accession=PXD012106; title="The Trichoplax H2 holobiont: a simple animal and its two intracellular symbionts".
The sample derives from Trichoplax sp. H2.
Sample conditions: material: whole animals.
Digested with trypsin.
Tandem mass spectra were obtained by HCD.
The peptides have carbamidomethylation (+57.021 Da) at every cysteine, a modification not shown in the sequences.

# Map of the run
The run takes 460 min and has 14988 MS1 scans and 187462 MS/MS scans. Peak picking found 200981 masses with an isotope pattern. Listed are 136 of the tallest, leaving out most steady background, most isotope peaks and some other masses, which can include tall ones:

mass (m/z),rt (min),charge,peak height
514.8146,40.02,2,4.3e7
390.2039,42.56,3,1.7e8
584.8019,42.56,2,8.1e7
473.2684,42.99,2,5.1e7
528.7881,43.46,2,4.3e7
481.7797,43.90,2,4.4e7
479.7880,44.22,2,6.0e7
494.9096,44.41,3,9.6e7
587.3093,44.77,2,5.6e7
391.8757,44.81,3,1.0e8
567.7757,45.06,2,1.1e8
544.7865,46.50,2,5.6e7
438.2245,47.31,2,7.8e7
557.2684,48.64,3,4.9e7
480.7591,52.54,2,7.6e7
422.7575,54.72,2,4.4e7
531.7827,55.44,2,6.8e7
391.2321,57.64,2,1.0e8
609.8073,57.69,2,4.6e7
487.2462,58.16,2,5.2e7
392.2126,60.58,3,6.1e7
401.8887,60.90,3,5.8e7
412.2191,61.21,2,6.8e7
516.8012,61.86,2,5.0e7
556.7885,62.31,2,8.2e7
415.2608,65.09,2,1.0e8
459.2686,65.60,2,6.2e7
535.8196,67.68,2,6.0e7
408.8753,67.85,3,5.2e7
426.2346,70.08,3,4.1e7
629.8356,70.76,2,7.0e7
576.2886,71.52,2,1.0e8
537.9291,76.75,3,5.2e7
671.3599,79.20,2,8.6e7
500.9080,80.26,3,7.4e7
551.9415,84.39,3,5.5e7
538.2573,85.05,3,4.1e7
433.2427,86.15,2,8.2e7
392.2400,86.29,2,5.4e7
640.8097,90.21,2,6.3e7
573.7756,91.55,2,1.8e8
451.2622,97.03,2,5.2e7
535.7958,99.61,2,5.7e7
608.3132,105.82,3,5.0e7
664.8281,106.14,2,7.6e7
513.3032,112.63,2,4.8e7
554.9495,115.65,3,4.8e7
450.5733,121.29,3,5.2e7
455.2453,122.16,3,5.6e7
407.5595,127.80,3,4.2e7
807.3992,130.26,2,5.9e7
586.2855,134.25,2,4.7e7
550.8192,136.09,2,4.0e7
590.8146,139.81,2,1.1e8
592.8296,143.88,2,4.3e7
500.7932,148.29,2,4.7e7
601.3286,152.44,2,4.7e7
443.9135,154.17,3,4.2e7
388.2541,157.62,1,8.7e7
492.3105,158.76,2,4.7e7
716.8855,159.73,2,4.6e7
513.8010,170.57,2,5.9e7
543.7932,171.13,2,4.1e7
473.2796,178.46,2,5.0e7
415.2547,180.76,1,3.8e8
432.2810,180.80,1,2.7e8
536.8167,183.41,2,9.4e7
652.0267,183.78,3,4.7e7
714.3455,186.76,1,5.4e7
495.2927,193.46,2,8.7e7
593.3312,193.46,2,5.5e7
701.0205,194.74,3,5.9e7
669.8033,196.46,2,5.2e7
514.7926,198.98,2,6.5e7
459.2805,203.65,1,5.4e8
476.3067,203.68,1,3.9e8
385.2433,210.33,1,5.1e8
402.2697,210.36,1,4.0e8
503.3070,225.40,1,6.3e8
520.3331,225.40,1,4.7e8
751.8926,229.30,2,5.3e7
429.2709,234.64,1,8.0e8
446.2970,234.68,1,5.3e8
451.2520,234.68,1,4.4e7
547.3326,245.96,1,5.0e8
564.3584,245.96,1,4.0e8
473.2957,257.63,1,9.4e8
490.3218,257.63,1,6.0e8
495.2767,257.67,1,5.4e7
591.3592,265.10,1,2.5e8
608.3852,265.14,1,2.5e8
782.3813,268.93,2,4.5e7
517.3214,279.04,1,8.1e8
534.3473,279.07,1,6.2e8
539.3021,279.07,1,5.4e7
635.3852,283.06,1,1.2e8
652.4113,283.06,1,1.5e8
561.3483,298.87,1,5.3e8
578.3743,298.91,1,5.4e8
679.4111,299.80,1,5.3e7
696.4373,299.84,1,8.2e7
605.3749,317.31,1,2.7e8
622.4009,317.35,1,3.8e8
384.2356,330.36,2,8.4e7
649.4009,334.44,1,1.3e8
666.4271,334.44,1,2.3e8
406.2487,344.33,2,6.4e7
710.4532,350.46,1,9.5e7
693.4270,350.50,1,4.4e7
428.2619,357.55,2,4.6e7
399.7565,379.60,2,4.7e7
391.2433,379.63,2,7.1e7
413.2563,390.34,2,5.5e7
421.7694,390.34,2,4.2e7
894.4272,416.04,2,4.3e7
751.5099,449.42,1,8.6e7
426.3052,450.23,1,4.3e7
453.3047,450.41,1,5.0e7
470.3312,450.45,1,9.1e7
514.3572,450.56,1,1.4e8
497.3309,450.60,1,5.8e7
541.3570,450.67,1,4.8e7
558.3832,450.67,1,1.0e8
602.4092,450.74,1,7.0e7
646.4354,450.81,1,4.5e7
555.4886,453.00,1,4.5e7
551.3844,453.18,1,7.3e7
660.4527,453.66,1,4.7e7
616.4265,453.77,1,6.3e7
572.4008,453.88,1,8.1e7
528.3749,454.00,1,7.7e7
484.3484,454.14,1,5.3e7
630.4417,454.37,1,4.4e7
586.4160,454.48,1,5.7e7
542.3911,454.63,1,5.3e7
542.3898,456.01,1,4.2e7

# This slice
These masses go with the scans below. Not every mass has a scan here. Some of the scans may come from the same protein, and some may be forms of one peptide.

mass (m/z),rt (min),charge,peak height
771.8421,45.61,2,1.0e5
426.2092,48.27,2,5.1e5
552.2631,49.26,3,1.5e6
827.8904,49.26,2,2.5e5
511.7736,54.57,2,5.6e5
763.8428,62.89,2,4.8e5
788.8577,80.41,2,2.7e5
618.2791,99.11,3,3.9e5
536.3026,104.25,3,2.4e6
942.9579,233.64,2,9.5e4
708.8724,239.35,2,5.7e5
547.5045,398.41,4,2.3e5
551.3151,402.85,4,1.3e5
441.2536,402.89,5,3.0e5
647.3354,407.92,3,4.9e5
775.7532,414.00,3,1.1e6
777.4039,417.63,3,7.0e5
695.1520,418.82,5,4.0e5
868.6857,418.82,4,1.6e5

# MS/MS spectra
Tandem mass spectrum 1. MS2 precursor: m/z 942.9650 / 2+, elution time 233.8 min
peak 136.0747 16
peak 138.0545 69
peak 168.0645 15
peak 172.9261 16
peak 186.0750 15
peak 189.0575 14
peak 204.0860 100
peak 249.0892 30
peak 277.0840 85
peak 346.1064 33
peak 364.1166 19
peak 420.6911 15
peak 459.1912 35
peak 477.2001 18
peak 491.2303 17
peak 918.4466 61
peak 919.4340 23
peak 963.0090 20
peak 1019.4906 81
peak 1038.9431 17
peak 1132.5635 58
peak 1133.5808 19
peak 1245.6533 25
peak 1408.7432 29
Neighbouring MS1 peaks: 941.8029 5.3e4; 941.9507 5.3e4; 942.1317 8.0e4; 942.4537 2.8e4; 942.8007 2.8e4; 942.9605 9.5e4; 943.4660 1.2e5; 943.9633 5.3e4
Putative peptide: M(ox)ESIYLITPTEESIDK
Estimated probability: 0.90
Source protein: Syntaxin-binding protein 1 (TRIADDRAFT_20443, B3RPC7, Trichoplax adhaerens)
Explained peaks: 918.4466 (y8), 1019.4906 (y9), 1132.5635 (y10), 1245.6533 (y11), 1408.7432 (y12), 277.0840 (b2), 364.1166 (b3), 477.2001 (b4), 346.1064 (b3-H2O), 459.1912 (b4-H2O), 249.0892 (a2), 136.0747 (imm Y)

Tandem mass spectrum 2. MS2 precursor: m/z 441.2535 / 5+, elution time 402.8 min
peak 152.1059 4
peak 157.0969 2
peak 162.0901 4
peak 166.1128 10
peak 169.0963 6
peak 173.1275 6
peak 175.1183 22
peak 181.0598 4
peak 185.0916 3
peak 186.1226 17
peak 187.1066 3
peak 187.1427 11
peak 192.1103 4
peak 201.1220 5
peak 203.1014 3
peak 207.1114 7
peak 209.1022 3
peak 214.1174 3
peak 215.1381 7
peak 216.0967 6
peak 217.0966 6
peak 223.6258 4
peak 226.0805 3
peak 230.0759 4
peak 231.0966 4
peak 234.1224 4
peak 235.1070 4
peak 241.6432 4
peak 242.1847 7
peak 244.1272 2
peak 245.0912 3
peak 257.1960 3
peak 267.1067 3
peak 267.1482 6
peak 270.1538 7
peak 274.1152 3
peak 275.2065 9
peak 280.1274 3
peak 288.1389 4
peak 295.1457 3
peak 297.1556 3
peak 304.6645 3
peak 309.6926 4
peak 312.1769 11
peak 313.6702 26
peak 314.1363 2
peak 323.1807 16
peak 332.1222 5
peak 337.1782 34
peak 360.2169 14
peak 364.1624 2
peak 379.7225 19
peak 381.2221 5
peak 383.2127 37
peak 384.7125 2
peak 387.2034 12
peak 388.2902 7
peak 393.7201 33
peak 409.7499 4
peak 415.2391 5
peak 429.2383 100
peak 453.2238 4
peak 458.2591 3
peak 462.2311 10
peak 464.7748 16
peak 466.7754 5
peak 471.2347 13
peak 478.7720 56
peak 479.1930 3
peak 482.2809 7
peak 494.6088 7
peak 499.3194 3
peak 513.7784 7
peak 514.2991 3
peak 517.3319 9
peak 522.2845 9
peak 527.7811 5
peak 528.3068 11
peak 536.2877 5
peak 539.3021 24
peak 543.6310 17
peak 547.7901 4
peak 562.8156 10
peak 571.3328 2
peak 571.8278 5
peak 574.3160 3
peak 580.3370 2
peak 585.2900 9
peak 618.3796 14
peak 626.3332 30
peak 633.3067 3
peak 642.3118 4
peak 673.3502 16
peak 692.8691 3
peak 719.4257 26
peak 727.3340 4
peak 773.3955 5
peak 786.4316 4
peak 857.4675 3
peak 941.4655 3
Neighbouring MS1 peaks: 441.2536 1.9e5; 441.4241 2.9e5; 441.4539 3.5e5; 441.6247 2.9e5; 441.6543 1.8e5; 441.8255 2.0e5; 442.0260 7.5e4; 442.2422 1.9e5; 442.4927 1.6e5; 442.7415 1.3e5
Putative peptide: LRHEHIAVVSQNVTTELKK
Estimated probability: 0.99
Source protein: Syntaxin-binding protein 1 (TRIADDRAFT_20443, B3RPC7, Trichoplax adhaerens)
Explained peaks: 275.2065 (y2), 388.2902 (y3), 517.3319 (y4), 618.3796 (y5), 309.6926 (y5 2+), 719.4257 (y6), 360.2169 (y6 2+), 409.7499 (y7 2+), 466.7754 (y8 2+), 574.3160 (y10 2+), 383.2127 (y10 3+), 536.2877 (b4), 673.3502 (b5), 337.1782 (b5 2+), 786.4316 (b6), 393.7201 (b6 2+), 857.4675 (b7), 429.2383 (b7 2+), 478.7720 (b8 2+), 528.3068 (b9 2+), 571.8278 (b10 2+), 692.8691 (b12 2+), 257.1960 (y2-H2O), 499.3194 (y4-H2O), 458.2591 (y8-NH3 2+), 522.2845 (y9-NH3 2+), 384.7125 (b6-H2O 2+), 562.8156 (b10-H2O 2+), 169.0963 (int(VS-H2O)), 173.1275 (int(VT-CO)), 185.0916 (int(TT-H2O)), 186.1226 (int(NV-CO)), 187.1066 (int(VS)), 201.1220 (int(VT)), 203.1014 (int(TT)), 214.1174 (int(NV)), 216.0967 (int(SQ)), 231.0966 (int(TE)), 242.1847 (int(LK)), 267.1067 (int(HE))
Looks chimeric with: LTGKHETSSIDNFFSGVAHR, 5+, precursor 441.42. Ions: 175.1183 (y1), 215.1381 (b2), 312.1769 (y2), 482.2809 (y4), 539.3021 (y5), 626.3332 (y6), 773.3955 (y7), 941.4655 (b9)

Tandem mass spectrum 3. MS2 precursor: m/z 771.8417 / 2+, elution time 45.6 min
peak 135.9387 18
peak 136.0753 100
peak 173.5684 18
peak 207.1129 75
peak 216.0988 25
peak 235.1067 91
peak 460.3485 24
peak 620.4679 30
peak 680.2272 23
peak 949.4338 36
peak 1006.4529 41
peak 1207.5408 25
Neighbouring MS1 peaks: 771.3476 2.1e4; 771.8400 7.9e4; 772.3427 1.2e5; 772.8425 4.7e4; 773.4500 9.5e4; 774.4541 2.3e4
Putative peptide: YATNSGPAQTEM(ox)EK
Estimated probability: 0.90
Source protein: Syntaxin-binding protein 1 (TRIADDRAFT_20443, B3RPC7, Trichoplax adhaerens)
Explained peaks: 949.4338 (y8), 1006.4529 (y9), 1207.5408 (y11), 235.1067 (b2), 207.1129 (a2), 216.0988 (int(TN)), 136.0753 (imm Y)

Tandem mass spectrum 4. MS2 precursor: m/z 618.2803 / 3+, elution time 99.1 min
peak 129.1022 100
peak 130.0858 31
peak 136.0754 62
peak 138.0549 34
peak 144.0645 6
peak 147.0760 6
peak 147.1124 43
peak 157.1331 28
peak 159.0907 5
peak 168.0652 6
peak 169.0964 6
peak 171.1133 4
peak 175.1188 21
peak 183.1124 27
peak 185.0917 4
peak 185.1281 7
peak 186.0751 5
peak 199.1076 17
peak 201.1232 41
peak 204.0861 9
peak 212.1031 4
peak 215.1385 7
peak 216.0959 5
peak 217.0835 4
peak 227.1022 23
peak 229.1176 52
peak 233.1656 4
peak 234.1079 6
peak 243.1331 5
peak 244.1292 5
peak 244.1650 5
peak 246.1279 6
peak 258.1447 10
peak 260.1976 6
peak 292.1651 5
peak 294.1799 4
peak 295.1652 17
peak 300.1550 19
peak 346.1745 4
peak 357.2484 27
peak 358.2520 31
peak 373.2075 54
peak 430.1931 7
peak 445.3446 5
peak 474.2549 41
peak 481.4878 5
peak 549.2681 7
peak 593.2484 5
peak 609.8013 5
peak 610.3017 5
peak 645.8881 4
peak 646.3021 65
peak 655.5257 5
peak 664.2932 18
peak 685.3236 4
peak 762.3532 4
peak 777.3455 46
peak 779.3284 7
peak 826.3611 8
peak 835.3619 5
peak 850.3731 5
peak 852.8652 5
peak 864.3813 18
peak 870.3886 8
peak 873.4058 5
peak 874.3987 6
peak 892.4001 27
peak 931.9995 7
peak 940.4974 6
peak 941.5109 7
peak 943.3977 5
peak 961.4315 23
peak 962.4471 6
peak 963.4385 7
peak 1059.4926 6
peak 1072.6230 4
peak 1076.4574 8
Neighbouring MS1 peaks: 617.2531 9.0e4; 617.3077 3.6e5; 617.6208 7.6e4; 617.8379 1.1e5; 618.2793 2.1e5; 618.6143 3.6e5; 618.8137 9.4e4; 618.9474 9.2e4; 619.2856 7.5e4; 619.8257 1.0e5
Putative peptide: LDAYKADDPSMGDTPEK
Estimated probability: 0.99
Source protein: Syntaxin-binding protein 1 (TRIADDRAFT_20443, B3RPC7, Trichoplax adhaerens)
Explained peaks: 147.1124 (y1), 373.2075 (y3), 474.2549 (y4), 646.3021 (y6), 777.3455 (y7), 864.3813 (y8), 961.4315 (y9), 1076.4574 (y10), 229.1176 (b2), 300.1550 (b3), 892.4001 (b8), 129.1022 (y1-H2O), 130.0858 (y1-NH3), 258.1447 (y2-H2O), 874.3987 (b8-H2O), 201.1232 (a2), 171.1133 (int(TP-CO)), 185.0917 (int(PS)), 199.1076 (int(TP)), 217.0835 (int(DT)), 227.1022 (int(PE)), 292.1651 (int(YK)), 430.1931 (int(KADD)), 136.0754 (imm Y)

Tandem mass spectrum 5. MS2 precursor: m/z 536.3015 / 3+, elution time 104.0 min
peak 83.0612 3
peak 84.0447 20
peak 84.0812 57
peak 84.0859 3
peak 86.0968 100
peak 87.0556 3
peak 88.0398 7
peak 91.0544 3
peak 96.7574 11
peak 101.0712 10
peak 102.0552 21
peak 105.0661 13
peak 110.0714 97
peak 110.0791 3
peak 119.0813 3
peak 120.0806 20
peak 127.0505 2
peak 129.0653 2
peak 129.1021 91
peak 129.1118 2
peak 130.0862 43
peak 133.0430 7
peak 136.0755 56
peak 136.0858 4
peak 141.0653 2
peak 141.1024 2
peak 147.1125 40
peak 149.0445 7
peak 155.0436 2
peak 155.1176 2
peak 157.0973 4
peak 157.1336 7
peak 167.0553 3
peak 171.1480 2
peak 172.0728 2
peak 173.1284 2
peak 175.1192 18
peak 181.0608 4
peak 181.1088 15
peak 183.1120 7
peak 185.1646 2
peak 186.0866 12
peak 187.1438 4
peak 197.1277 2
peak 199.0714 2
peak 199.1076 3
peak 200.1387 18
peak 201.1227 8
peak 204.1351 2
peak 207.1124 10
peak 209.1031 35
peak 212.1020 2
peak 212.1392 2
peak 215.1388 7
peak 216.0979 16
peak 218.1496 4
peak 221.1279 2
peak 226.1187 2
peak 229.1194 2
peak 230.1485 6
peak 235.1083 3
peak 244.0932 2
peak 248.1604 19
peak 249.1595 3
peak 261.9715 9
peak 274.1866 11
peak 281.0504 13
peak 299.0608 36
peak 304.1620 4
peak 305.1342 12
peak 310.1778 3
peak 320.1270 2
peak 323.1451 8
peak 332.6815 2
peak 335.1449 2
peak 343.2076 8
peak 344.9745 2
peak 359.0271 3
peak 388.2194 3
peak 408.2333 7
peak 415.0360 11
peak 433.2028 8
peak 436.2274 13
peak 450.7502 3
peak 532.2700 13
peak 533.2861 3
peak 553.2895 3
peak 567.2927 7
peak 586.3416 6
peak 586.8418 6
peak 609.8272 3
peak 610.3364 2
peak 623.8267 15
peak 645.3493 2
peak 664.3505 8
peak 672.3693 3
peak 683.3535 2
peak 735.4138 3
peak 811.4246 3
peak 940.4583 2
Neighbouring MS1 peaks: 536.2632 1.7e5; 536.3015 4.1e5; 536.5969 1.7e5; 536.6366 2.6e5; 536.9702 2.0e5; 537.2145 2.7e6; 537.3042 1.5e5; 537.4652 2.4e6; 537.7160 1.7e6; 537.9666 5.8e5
Putative peptide: HANIPTVDREIITK
Estimated probability: 0.99
Source protein: Syntaxin-binding protein 1 (TRIADDRAFT_20443, B3RPC7, Trichoplax adhaerens)
Explained peaks: 147.1125 (y1), 248.1604 (y2), 586.3416 (y10 2+), 735.4138 (y13 2+), 209.1031 (b2), 323.1451 (b3), 436.2274 (b4), 533.2861 (b5), 567.2927 (b10 2+), 623.8267 (b11 2+), 129.1021 (y1-H2O), 130.0862 (y1-NH3), 230.1485 (y2-H2O), 305.1342 (b3-H2O), 181.1088 (a2), 408.2333 (a4), 84.0447 (imm E-H2O), 84.0812 (imm K-NH3), 86.0968 (imm L/I), 87.0556 (imm N), 88.0398 (imm D), 102.0552 (imm E), 110.0714 (imm H), 129.1118 (imm R), 586.8418 (y10 2+ isotope)

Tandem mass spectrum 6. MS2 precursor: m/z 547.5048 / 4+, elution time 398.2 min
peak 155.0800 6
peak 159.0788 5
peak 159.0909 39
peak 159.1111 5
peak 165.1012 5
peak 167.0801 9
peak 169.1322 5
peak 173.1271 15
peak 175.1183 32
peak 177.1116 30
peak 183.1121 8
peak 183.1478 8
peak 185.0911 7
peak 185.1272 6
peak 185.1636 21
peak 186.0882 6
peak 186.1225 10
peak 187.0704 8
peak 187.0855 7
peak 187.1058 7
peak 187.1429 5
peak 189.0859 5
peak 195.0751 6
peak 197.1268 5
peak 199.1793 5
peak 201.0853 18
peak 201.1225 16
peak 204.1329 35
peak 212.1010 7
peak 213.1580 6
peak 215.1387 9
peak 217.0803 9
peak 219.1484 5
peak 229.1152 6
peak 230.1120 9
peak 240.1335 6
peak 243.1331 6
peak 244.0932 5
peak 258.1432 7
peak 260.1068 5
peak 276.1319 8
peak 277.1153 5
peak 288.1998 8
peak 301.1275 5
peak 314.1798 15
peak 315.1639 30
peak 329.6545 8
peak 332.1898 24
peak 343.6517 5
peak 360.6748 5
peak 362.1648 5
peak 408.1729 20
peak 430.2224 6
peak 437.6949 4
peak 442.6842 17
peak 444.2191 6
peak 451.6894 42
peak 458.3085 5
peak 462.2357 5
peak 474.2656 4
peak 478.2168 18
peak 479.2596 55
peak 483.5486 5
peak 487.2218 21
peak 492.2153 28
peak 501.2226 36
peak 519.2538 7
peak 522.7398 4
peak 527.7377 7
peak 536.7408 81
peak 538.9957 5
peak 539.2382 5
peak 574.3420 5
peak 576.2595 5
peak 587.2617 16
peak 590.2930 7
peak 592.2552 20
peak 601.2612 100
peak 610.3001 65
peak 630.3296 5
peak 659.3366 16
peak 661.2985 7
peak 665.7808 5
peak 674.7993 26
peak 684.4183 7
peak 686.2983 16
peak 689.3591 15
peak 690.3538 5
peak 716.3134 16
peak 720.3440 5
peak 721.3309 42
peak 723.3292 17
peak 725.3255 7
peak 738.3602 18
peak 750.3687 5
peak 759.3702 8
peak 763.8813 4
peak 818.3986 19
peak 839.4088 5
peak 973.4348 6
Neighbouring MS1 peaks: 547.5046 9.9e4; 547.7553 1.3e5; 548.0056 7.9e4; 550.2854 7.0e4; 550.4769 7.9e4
Putative peptide: YNRDHESVAEFTQMFQGK
Estimated probability: 0.99
Source protein: Syntaxin-binding protein 1 (TRIADDRAFT_20443, B3RPC7, Trichoplax adhaerens)
Explained peaks: 204.1329 (y2), 332.1898 (y3), 479.2596 (y4), 240.1335 (y4 2+), 610.3001 (y5), 738.3602 (y6), 839.4088 (y7), 686.2983 (b5), 343.6517 (b5 2+), 408.1729 (b6 2+), 451.6894 (b7 2+), 501.2226 (b8 2+), 536.7408 (b9 2+), 601.2612 (b10 2+), 674.7993 (b11 2+), 725.3255 (b12 2+), 186.1225 (y2-H2O), 187.1058 (y2-NH3), 314.1798 (y3-H2O), 315.1639 (y3-NH3), 462.2357 (y4-NH3), 721.3309 (y6-NH3), 260.1068 (b2-H2O), 442.6842 (b7-H2O 2+), 492.2153 (b8-H2O 2+), 527.7377 (b9-H2O 2+), 592.2552 (b10-H2O 2+), 716.3134 (b12-H2O 2+), 186.0882 (int(QG)), 189.0859 (int(ES-CO)), 201.0853 (int(AE)), 212.1010 (int(TQ-H2O)), 217.0803 (int(ES)), 230.1120 (int(TQ)), 258.1432 (int(SVA)), 276.1319 (int(FQ)), 277.1153 (int(EF))

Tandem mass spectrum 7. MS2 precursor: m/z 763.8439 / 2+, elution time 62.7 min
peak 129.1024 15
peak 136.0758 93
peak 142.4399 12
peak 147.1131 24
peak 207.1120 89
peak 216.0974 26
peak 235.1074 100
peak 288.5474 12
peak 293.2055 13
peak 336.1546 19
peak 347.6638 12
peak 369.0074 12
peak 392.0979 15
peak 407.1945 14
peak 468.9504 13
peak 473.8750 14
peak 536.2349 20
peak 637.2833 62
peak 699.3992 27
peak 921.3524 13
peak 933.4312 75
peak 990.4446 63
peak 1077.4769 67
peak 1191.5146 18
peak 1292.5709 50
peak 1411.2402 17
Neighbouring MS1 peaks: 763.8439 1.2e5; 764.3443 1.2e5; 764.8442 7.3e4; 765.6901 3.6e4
Relative to scan 3, this peptide measures about 16.00 Da lighter. The peaks in common include that scan's b2. Moved by the same mass: scan 3's y8 to 933.4312, y9 to 990.4446.
Putative peptide: YATNSGPAQTEMEK
Estimated probability: 0.99
Source protein: Syntaxin-binding protein 1 (TRIADDRAFT_20443, B3RPC7, Trichoplax adhaerens)
Explained peaks: 147.1131 (y1), 407.1945 (y3), 536.2349 (y4), 637.2833 (y5), 933.4312 (y8), 990.4446 (y9), 1077.4769 (y10), 1191.5146 (y11), 1292.5709 (y12), 235.1074 (b2), 336.1546 (b3), 129.1024 (y1-H2O), 207.1120 (a2), 216.0974 (int(TN)), 136.0758 (imm Y)

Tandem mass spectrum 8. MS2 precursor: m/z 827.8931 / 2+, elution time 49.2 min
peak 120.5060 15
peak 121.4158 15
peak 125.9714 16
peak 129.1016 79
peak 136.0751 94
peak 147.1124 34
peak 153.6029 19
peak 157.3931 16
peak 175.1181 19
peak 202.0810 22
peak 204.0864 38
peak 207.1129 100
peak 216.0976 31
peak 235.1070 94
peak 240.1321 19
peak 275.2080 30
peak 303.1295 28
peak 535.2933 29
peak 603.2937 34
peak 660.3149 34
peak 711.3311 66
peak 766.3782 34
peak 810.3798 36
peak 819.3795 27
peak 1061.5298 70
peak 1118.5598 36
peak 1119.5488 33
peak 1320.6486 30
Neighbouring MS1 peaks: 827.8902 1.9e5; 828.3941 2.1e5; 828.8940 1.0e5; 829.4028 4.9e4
Relative to scan 7, this peptide measures about 128.10 Da heavier. The peaks in common include scan 7's b2 and y1. Moved by the same mass: scan 7's y3 to 535.2933 (y4 here), y8 to 1061.5298 (y9 here), y9 to 1118.5598 (y10 here).
Putative peptide: YATNSGPAQTEMEKK
Estimated probability: 0.99
Source protein: Syntaxin-binding protein 1 (TRIADDRAFT_20443, B3RPC7, Trichoplax adhaerens)
Explained peaks: 147.1124 (y1), 275.2080 (y2), 535.2933 (y4), 1061.5298 (y9), 1118.5598 (y10), 603.2937 (y11 2+), 660.3149 (y12 2+), 235.1070 (b2), 129.1016 (y1-H2O), 207.1129 (a2), 819.3795 (p-NH3 2+), 202.0810 (int(NS)), 216.0976 (int(TN)), 303.1295 (int(TNS)), 136.0751 (imm Y)

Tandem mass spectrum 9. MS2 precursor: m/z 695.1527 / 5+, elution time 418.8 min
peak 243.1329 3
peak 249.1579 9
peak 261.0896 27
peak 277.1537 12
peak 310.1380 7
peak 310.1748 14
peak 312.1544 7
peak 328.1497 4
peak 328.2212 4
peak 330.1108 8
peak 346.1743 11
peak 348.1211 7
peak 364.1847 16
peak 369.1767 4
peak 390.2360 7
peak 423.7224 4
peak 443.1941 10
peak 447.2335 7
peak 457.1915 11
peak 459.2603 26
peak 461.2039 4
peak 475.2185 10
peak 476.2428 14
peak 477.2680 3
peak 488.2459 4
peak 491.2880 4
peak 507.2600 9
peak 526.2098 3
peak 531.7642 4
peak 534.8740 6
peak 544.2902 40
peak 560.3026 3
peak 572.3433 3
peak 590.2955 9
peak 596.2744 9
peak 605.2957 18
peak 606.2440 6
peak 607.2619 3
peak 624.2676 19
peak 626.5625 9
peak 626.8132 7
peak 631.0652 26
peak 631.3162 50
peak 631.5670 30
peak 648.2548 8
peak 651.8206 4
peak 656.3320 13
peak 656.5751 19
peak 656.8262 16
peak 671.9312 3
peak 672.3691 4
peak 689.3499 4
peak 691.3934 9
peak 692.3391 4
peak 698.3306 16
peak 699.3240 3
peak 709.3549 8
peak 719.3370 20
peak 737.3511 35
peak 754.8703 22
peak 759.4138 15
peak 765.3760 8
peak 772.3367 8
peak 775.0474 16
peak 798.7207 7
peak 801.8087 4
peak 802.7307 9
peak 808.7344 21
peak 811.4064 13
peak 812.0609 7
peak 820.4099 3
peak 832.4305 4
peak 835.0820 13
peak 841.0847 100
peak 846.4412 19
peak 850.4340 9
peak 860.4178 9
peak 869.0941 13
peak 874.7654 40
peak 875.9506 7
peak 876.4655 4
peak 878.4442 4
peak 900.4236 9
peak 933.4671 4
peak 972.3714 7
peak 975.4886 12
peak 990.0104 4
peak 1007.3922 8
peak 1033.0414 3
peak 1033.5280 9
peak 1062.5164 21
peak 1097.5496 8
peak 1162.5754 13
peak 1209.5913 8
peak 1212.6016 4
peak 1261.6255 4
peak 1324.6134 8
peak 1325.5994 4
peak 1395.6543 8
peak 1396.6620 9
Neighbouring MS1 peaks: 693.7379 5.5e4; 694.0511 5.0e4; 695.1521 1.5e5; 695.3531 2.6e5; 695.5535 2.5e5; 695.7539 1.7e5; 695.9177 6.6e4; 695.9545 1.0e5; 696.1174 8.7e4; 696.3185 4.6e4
Putative peptide: MESIYLITPTEESIDKIIADFSESSKPHYK
Estimated probability: 0.99
Source protein: Syntaxin-binding protein 1 (TRIADDRAFT_20443, B3RPC7, Trichoplax adhaerens)
Explained peaks: 310.1748 (y2), 447.2335 (y3), 544.2902 (y4), 759.4138 (y6), 846.4412 (y7), 423.7224 (y7 2+), 975.4886 (y8), 488.2459 (y8 2+), 1062.5164 (y9), 531.7642 (y9 2+), 1209.5913 (y10), 605.2957 (y10 2+), 1324.6134 (y11), 1395.6543 (y12), 698.3306 (y12 2+), 754.8703 (y13 2+), 811.4064 (y14 2+), 1097.5496 (y19 2+), 775.0474 (y20 3+), 1212.6016 (y21 2+), 808.7344 (y21 3+), 841.0847 (y22 3+), 874.7654 (y23 3+), 261.0896 (b2), 348.1211 (b3), 461.2039 (b4), 624.2676 (b5), 737.3511 (b6), 850.4340 (b7), 330.1108 (b3-H2O), 443.1941 (b4-H2O), 719.3370 (b6-H2O), 832.4305 (b7-H2O), 933.4671 (b8-H2O), 596.2744 (a5), 709.3549 (a6), 249.1579 (int(IY-CO)), 277.1537 (int(IY)), 310.1380 (int(PTE-H2O)), 328.1497 (int(PTE)), 328.2212 (int(LIT)), 346.1743 (int(SIY-H2O)), 364.1847 (int(SIY)), 390.2360 (int(IYL)), 457.1915 (int(PTEE)), 477.2680 (int(SIYL)), 491.2880 (int(YLIT)), 1396.6620 (y12 isotope)

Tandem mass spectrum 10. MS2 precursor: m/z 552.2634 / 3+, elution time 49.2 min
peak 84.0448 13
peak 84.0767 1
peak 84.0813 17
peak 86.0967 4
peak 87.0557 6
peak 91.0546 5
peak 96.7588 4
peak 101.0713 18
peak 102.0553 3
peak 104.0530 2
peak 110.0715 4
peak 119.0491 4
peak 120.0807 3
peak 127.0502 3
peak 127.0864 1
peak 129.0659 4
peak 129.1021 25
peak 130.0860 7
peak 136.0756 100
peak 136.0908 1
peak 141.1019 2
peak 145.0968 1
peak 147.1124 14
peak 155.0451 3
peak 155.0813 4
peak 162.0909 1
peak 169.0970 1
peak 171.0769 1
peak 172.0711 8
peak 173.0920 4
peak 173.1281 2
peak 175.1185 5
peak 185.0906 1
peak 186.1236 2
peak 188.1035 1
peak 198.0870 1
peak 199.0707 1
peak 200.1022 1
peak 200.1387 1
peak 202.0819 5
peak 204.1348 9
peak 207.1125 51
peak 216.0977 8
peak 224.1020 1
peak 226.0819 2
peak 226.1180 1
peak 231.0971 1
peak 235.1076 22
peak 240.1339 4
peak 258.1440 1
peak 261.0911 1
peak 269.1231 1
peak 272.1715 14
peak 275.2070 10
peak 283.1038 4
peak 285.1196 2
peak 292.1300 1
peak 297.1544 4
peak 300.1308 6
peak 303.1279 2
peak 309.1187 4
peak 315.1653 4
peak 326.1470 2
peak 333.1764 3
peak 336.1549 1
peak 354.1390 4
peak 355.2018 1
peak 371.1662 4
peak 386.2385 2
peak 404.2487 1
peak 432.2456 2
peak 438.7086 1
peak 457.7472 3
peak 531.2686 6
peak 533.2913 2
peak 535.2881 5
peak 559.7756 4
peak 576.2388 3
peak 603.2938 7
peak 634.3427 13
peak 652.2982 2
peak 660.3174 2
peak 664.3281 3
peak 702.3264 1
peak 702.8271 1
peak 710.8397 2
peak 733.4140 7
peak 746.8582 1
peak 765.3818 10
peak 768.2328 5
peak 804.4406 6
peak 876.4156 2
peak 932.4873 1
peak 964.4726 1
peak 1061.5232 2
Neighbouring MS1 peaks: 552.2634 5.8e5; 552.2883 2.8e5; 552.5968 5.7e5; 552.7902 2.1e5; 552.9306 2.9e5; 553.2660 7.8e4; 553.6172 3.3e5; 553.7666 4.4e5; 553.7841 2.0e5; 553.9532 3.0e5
Same neutral mass as scan 8, in a different charge state and at about the same time. The peaks in common include that scan's b2, y1, y2, y4, y9, y11 2+ and y12 2+.
Putative peptide: YATNSGPAQTEMEKK
Estimated probability: 0.99
Source protein: Syntaxin-binding protein 1 (TRIADDRAFT_20443, B3RPC7, Trichoplax adhaerens)
Explained peaks: 147.1124 (y1), 275.2070 (y2), 404.2487 (y3), 535.2881 (y4), 664.3281 (y5), 765.3818 (y6), 964.4726 (y8), 1061.5232 (y9), 531.2686 (y9 2+), 559.7756 (y10 2+), 603.2938 (y11 2+), 660.3174 (y12 2+), 710.8397 (y13 2+), 235.1076 (b2), 336.1549 (b3), 129.1021 (y1-H2O), 130.0860 (y1-NH3), 386.2385 (y3-H2O), 876.4156 (y7-NH3), 438.7086 (y7-NH3 2+), 702.3264 (y13-NH3 2+), 576.2388 (b6-H2O), 207.1125 (a2), 127.0864 (int(GP-CO)), 141.1019 (int(PA-CO)), 145.0968 (int(AT-CO)), 155.0813 (int(GP)), 169.0970 (int(PA)), 173.0920 (int(AT)), 188.1035 (int(TN-CO)), 198.0870 (int(TN-H2O)), 200.1022 (int(AQ)), 202.0819 (int(NS)), 216.0977 (int(TN)), 226.1180 (int(GPA)), 231.0971 (int(TE)), 240.1339 (int(EK-H2O)), 258.1440 (int(EK)), 261.0911 (int(EM)), 285.1196 (int(TNS-H2O)), 297.1544 (int(PAQ)), 303.1279 (int(TNS)), 84.0448 (imm E-H2O), 84.0813 (imm K-NH3), 87.0557 (imm N), 101.0713 (imm Q), 102.0553 (imm E), 104.0530 (imm M), 136.0756 (imm Y), 702.8271 (y13-NH3 2+ isotope)

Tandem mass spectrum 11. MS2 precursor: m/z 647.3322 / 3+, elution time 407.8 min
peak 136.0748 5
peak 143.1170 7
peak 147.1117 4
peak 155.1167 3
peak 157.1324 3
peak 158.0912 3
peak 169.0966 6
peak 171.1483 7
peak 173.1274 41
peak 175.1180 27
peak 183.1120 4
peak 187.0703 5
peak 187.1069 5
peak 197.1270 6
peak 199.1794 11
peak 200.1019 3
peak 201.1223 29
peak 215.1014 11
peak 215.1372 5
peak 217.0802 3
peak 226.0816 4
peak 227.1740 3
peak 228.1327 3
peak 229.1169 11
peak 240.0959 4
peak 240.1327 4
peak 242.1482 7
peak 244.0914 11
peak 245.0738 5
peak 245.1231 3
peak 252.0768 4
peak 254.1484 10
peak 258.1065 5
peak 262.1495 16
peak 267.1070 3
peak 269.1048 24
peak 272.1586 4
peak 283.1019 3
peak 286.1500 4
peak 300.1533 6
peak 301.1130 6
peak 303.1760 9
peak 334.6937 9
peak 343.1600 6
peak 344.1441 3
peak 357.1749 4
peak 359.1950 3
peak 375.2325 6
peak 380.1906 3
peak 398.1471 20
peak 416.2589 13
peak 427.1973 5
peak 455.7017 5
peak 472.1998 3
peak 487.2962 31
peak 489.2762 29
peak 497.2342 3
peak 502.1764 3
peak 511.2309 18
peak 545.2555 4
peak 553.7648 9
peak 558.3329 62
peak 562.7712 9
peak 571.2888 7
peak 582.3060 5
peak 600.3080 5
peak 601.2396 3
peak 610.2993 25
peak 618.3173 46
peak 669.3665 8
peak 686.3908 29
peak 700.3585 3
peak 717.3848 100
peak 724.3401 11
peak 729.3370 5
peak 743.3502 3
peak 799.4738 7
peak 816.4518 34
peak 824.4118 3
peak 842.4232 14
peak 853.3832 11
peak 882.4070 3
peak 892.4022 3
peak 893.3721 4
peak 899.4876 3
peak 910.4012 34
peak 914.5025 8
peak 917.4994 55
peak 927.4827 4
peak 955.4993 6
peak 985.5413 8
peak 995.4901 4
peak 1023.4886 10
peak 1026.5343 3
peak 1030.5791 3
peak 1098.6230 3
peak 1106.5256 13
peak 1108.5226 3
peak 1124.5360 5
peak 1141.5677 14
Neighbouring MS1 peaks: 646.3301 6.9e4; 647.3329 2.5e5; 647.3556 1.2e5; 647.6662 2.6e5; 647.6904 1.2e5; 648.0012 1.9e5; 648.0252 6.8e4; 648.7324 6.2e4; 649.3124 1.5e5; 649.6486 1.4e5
Putative peptide: MHELVNEGITVVENLSR
Estimated probability: 0.99
Source protein: Syntaxin-binding protein 1 (TRIADDRAFT_20443, B3RPC7, Trichoplax adhaerens)
Explained peaks: 175.1180 (y1), 262.1495 (y2), 375.2325 (y3), 489.2762 (y4), 618.3173 (y5), 717.3848 (y6), 359.1950 (y6 2+), 816.4518 (y7), 917.4994 (y8), 1030.5791 (y9), 269.1048 (b2), 398.1471 (b3), 511.2309 (b4), 610.2993 (b5), 724.3401 (b6), 853.3832 (b7), 427.1973 (b7 2+), 910.4012 (b8), 455.7017 (b8 2+), 1023.4886 (b9), 1124.5360 (b10), 562.7712 (b10 2+), 158.0912 (y1-NH3), 245.1231 (y2-NH3), 600.3080 (y5-H2O), 700.3585 (y6-NH3), 899.4876 (y8-H2O), 893.3721 (b8-NH3), 1106.5256 (b10-H2O), 553.7648 (b10-H2O 2+), 582.3060 (a5), 882.4070 (a8), 995.4901 (a9), 173.1274 (int(TV-CO)), 183.1120 (int(TV-H2O)), 187.0703 (int(EG)), 197.1270 (int(IT-H2O)), 201.1223 (int(TV)), 215.1372 (int(IT)), 226.0816 (int(NE-H2O)), 228.1327 (int(NL)), 229.1169 (int(VE)), 244.0914 (int(NE)), 254.1484 (int(GIT-H2O)), 267.1070 (int(HE)), 272.1586 (int(GIT)), 283.1019 (int(NEG-H2O)), 300.1533 (int(EGI)), 301.1130 (int(NEG)), 343.1600 (int(VNE)), 357.1749 (int(ENL)), 380.1906 (int(HEL))

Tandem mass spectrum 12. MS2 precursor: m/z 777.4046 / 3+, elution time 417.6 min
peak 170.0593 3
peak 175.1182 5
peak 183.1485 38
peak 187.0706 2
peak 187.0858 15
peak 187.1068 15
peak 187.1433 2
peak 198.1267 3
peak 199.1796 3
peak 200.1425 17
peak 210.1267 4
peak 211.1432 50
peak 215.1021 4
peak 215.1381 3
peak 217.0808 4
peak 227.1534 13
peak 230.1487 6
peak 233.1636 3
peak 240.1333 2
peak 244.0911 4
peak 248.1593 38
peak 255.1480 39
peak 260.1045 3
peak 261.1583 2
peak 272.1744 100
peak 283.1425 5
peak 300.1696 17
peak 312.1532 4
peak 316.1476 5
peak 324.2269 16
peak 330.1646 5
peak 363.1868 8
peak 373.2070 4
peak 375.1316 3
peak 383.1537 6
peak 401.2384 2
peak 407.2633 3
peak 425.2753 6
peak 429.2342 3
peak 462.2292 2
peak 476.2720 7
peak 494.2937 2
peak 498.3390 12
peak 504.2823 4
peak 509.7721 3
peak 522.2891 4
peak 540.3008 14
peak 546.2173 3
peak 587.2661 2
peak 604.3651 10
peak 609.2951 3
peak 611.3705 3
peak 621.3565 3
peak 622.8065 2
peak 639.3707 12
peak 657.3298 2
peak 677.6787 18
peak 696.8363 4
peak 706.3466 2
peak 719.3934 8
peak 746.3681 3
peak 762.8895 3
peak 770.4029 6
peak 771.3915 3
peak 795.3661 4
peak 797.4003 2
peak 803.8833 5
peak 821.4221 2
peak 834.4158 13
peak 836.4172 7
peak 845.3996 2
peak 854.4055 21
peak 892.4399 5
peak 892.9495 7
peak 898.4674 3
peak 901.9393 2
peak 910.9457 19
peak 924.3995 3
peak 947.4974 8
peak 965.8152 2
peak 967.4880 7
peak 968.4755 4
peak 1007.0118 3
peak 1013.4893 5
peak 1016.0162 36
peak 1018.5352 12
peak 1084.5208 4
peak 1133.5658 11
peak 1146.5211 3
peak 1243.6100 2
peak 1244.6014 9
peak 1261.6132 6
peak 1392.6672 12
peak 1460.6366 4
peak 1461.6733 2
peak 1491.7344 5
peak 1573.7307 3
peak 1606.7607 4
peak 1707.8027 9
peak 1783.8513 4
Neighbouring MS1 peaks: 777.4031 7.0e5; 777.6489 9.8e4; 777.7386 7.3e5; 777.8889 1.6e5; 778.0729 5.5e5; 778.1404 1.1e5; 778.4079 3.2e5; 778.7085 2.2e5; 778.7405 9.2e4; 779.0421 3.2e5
Putative peptide: WIPLITDVMQDAIDDKLDTK
Estimated probability: 0.99
Source protein: Syntaxin-binding protein 1 (TRIADDRAFT_20443, B3RPC7, Trichoplax adhaerens)
Explained peaks: 248.1593 (y2), 363.1868 (y3), 476.2720 (y4), 604.3651 (y5), 719.3934 (y6), 834.4158 (y7), 947.4974 (y8), 1018.5352 (y9), 509.7721 (y9 2+), 1133.5658 (y10), 1261.6132 (y11), 1392.6672 (y12), 696.8363 (y12 2+), 1491.7344 (y13), 746.3681 (y13 2+), 1606.7607 (y14), 803.8833 (y14 2+), 1707.8027 (y15), 854.4055 (y15 2+), 910.9457 (y16 2+), 967.4880 (y17 2+), 1016.0162 (y18 2+), 677.6787 (y18 3+), 300.1696 (b2), 230.1487 (y2-H2O), 1243.6100 (y11-H2O), 1244.6014 (y11-NH3), 622.8065 (y11-NH3 2+), 795.3661 (y14-NH3 2+), 845.3996 (y15-H2O 2+), 901.9393 (y16-H2O 2+), 1007.0118 (y18-H2O 2+), 272.1744 (a2), 771.3915 (p-H2O 3+), 183.1485 (int(IP-CO)), 187.0706 (int(DA)), 187.1068 (int(DV-CO)), 187.1433 (int(IT-CO)), 211.1432 (int(IP)), 215.1021 (int(DV)), 215.1381 (int(IT)), 217.0808 (int(TD)), 244.0911 (int(QD)), 260.1045 (int(MQ)), 312.1532 (int(ITD-H2O)), 316.1476 (int(TDV)), 324.2269 (int(IPL)), 330.1646 (int(ITD)), 375.1316 (int(MQD)), 425.2753 (int(PLIT)), 429.2342 (int(ITDV)), 540.3008 (int(PLITD)), 639.3707 (int(PLITDV))

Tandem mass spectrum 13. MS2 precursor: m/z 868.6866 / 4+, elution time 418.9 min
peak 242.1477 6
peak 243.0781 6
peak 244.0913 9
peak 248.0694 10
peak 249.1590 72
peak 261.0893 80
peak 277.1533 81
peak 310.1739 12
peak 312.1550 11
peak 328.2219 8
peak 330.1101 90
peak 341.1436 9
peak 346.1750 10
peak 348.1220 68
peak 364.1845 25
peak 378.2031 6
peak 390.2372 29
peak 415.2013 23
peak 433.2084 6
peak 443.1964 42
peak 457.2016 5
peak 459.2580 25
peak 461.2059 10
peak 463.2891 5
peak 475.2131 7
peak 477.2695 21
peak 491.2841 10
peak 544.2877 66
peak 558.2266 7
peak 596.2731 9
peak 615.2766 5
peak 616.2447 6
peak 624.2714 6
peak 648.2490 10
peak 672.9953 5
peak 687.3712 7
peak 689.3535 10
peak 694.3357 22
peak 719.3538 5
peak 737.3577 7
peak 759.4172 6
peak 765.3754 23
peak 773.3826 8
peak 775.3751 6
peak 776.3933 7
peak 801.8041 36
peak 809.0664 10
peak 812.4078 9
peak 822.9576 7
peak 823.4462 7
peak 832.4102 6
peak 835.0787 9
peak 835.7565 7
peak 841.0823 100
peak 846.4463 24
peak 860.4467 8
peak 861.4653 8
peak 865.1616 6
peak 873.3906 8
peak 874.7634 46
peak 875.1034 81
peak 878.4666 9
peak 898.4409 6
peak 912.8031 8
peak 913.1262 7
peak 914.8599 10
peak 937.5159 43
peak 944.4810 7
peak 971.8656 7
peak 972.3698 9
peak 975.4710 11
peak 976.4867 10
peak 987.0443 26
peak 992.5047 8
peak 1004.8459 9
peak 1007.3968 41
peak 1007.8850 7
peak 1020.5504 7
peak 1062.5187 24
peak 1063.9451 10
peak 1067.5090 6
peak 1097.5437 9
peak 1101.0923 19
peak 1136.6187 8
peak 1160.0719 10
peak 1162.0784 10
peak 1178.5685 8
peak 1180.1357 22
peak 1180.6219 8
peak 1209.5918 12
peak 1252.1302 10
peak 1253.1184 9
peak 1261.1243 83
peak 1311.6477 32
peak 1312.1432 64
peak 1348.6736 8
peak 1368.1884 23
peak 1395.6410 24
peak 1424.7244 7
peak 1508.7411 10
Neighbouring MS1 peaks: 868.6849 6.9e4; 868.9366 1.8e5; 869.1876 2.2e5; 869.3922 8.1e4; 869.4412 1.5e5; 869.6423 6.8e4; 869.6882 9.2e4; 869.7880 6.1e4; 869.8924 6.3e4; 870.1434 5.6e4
Same neutral mass as scan 9, at another charge and at about the same time. Recurring here: scan 9's y7, y8, y9, y10, y12, y19 2+, y22 3+ and y23 3+.
Putative peptide: MESIYLITPTEESIDKIIADFSESSKPHYK
Estimated probability: 0.99
Source protein: Syntaxin-binding protein 1 (TRIADDRAFT_20443, B3RPC7, Trichoplax adhaerens)
Explained peaks: 310.1739 (y2), 544.2877 (y4), 759.4172 (y6), 846.4463 (y7), 975.4710 (y8), 1062.5187 (y9), 1209.5918 (y10), 1395.6410 (y12), 1508.7411 (y13), 1097.5437 (y19 2+), 1162.0784 (y20 2+), 1261.1243 (y22 2+), 841.0823 (y22 3+), 1311.6477 (y23 2+), 874.7634 (y23 3+), 1368.1884 (y24 2+), 1424.7244 (y25 2+), 261.0893 (b2), 348.1220 (b3), 461.2059 (b4), 624.2714 (b5), 737.3577 (b6), 1252.1302 (y22-H2O 2+), 243.0781 (b2-H2O), 330.1101 (b3-H2O), 443.1964 (b4-H2O), 719.3538 (b6-H2O), 1348.6736 (b24-NH3 2+), 433.2084 (a4), 596.2731 (a5), 249.1590 (int(IY-CO)), 277.1533 (int(IY)), 328.2219 (int(LIT)), 346.1750 (int(SIY-H2O)), 364.1845 (int(SIY)), 390.2372 (int(IYL)), 477.2695 (int(SIYL)), 491.2841 (int(YLIT)), 875.1034 (y23 3+ isotope), 1312.1432 (y23 2+ isotope)

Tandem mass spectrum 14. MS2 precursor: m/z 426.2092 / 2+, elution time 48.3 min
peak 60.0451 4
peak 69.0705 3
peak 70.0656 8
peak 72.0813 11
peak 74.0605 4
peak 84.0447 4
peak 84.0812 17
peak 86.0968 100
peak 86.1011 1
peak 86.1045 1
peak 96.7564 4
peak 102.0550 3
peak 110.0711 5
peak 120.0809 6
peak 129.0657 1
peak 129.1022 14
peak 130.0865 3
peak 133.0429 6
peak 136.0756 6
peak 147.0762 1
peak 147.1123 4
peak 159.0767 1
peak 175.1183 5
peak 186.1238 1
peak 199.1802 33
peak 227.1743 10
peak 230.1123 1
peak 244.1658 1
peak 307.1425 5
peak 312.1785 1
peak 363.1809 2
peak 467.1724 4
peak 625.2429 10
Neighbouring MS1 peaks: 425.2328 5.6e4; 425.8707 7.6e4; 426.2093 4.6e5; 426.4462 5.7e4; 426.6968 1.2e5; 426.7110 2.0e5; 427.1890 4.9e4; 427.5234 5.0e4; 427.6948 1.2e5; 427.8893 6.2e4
Putative peptide: ILSACCK
Estimated probability: 0.90
Source protein: Syntaxin-binding protein 1 (TRIADDRAFT_20443, B3RPC7, Trichoplax adhaerens)
Explained peaks: 147.1123 (y1), 307.1425 (y2), 467.1724 (y3), 625.2429 (y5), 227.1743 (b2), 129.1022 (y1-H2O), 130.0865 (y1-NH3), 199.1802 (a2), 159.0767 (int(SA)), 60.0451 (imm S), 84.0812 (imm K-NH3), 86.0968 (imm L/I), 133.0429 (imm C(cam))

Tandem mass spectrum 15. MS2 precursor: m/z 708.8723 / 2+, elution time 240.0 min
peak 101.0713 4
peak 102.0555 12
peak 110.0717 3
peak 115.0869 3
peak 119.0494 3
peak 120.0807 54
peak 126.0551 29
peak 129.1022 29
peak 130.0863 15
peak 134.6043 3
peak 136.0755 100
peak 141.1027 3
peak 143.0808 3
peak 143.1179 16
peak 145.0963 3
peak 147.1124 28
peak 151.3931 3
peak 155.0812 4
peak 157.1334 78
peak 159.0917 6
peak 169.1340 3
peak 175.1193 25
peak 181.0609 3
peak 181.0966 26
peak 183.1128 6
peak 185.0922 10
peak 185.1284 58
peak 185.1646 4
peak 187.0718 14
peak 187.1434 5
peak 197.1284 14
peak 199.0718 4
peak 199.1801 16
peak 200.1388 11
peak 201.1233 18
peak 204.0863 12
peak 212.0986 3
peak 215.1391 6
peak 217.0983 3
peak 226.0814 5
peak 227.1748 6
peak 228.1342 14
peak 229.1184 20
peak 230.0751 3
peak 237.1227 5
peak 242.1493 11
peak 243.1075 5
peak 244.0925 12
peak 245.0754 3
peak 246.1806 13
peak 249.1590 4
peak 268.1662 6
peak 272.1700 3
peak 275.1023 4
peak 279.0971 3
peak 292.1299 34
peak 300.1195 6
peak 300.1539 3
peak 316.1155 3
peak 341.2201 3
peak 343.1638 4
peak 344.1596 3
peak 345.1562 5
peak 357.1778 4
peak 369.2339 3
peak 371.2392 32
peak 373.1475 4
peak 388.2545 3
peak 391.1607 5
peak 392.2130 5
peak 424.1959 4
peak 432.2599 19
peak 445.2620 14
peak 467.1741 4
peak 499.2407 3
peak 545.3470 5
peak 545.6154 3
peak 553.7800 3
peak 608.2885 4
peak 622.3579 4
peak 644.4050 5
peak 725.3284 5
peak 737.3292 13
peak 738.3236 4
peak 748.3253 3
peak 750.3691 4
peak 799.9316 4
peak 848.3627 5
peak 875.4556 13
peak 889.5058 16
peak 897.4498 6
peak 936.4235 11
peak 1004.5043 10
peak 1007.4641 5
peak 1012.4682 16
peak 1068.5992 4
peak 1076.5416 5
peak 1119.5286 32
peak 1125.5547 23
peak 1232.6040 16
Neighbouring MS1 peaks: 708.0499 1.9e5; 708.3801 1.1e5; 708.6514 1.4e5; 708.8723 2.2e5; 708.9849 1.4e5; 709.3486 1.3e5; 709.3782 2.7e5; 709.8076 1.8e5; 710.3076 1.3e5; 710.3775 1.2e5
Putative peptide: ALLDESNELWVK
Estimated probability: 0.99
Source protein: Syntaxin-binding protein 1 (TRIADDRAFT_20443, B3RPC7, Trichoplax adhaerens)
Explained peaks: 147.1124 (y1), 246.1806 (y2), 432.2599 (y3), 545.3470 (y4), 875.4556 (y7), 1004.5043 (y8), 1119.5286 (y9), 1232.6040 (y10), 185.1284 (b2), 129.1022 (y1-H2O), 130.0863 (y1-NH3), 608.2885 (y10-NH3 2+), 157.1334 (a2), 357.1778 (int(NEL)), 102.0555 (imm E), 159.0917 (imm W)

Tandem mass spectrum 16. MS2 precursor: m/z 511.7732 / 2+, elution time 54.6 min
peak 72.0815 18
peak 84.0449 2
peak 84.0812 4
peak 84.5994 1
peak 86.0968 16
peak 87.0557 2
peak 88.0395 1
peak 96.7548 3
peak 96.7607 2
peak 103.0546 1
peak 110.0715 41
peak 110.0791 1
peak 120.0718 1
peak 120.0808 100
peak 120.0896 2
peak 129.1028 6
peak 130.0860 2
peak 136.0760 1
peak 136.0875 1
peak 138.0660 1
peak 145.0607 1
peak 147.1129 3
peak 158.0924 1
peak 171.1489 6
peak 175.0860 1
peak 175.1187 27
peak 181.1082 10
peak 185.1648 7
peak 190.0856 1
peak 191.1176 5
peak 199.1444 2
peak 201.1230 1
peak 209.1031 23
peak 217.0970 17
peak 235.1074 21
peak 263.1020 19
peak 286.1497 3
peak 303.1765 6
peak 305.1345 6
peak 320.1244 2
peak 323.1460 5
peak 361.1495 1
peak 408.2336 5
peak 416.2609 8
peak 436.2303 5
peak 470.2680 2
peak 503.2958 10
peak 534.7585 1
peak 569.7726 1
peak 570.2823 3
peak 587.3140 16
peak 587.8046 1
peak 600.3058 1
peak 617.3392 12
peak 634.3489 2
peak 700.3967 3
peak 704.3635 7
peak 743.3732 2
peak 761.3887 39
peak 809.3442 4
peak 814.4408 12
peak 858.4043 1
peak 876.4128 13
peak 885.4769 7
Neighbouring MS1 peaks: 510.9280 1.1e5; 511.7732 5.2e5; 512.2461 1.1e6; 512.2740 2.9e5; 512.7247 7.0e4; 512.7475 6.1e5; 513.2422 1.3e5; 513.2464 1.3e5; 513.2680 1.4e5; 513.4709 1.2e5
Against scan 5, this peptide measures about 584.35 Da lighter. Recurring here: scan 5's b2, b3 and b4.
Putative peptide: HANIPTVDR
Estimated probability: 0.99
Source protein: Syntaxin-binding protein 1 (TRIADDRAFT_20443, B3RPC7, Trichoplax adhaerens)
Explained peaks: 175.1187 (y1), 587.3140 (y5), 700.3967 (y6), 814.4408 (y7), 885.4769 (y8), 209.1031 (b2), 323.1460 (b3), 436.2303 (b4), 158.0924 (y1-NH3), 570.2823 (y5-NH3), 305.1345 (b3-H2O), 181.1082 (a2), 408.2336 (a4), 72.0815 (imm V), 86.0968 (imm L/I), 87.0557 (imm N), 88.0395 (imm D), 110.0715 (imm H)

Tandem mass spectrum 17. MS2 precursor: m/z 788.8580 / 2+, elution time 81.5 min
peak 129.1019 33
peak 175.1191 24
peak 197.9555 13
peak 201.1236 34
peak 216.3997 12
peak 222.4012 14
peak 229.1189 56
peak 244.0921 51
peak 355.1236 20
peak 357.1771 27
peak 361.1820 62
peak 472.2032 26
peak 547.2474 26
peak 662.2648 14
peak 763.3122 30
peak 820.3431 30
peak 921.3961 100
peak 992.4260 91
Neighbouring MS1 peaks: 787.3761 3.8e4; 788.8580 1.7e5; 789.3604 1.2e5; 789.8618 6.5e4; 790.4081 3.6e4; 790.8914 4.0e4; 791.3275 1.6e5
Putative peptide: VEQDLATGTDADGER
Estimated probability: 0.99
Source protein: Syntaxin-binding protein 1 (TRIADDRAFT_20443, B3RPC7, Trichoplax adhaerens)
Explained peaks: 175.1191 (y1), 361.1820 (y3), 547.2474 (y5), 763.3122 (y7), 820.3431 (y8), 921.3961 (y9), 992.4260 (y10), 229.1189 (b2), 357.1771 (b3), 472.2032 (b4), 201.1236 (a2), 244.0921 (int(QD))

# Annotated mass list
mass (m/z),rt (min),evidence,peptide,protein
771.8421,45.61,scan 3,YATNSGPAQTEM(ox)EK,Syntaxin-binding protein 1 (B3RPC7)
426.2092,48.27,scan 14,ILSACCK,Syntaxin-binding protein 1 (B3RPC7)
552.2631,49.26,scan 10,YATNSGPAQTEMEKK,Syntaxin-binding protein 1 (B3RPC7)
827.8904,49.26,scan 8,YATNSGPAQTEMEKK,Syntaxin-binding protein 1 (B3RPC7)
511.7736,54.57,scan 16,HANIPTVDR,Syntaxin-binding protein 1 (B3RPC7)
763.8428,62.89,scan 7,YATNSGPAQTEMEK,Syntaxin-binding protein 1 (B3RPC7)
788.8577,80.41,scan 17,VEQDLATGTDADGER,Syntaxin-binding protein 1 (B3RPC7)
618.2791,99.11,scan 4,LDAYKADDPSMGDTPEK,Syntaxin-binding protein 1 (B3RPC7)
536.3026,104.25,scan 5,HANIPTVDREIITK,Syntaxin-binding protein 1 (B3RPC7)
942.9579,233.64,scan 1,M(ox)ESIYLITPTEESIDK,Syntaxin-binding protein 1 (B3RPC7)
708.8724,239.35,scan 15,ALLDESNELWVK,Syntaxin-binding protein 1 (B3RPC7)
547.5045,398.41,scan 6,YNRDHESVAEFTQMFQGK,Syntaxin-binding protein 1 (B3RPC7)
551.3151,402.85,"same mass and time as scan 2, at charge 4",LRHEHIAVVSQNVTTELKK,Syntaxin-binding protein 1 (B3RPC7)
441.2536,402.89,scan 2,LRHEHIAVVSQNVTTELKK,Syntaxin-binding protein 1 (B3RPC7)
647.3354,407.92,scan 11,MHELVNEGITVVENLSR,Syntaxin-binding protein 1 (B3RPC7)
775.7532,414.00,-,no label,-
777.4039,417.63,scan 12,WIPLITDVMQDAIDDKLDTK,Syntaxin-binding protein 1 (B3RPC7)
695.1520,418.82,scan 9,MESIYLITPTEESIDKIIADFSESSKPHYK,Syntaxin-binding protein 1 (B3RPC7)
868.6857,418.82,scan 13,MESIYLITPTEESIDKIIADFSESSKPHYK,Syntaxin-binding protein 1 (B3RPC7)

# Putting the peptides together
- Scans 1, 2, 3, 4, 5, 6, 7, 8, 9, 10, 11, 12, 13, 14, 15, 16 and 17: 14 peptides of Syntaxin-binding protein 1 (TRIADDRAFT_20443, B3RPC7, Trichoplax adhaerens). These scans cover residues 31-54, 62-91, 181-215, 256-301, 360-374, 421-434 and 469-488 of its 577 residues.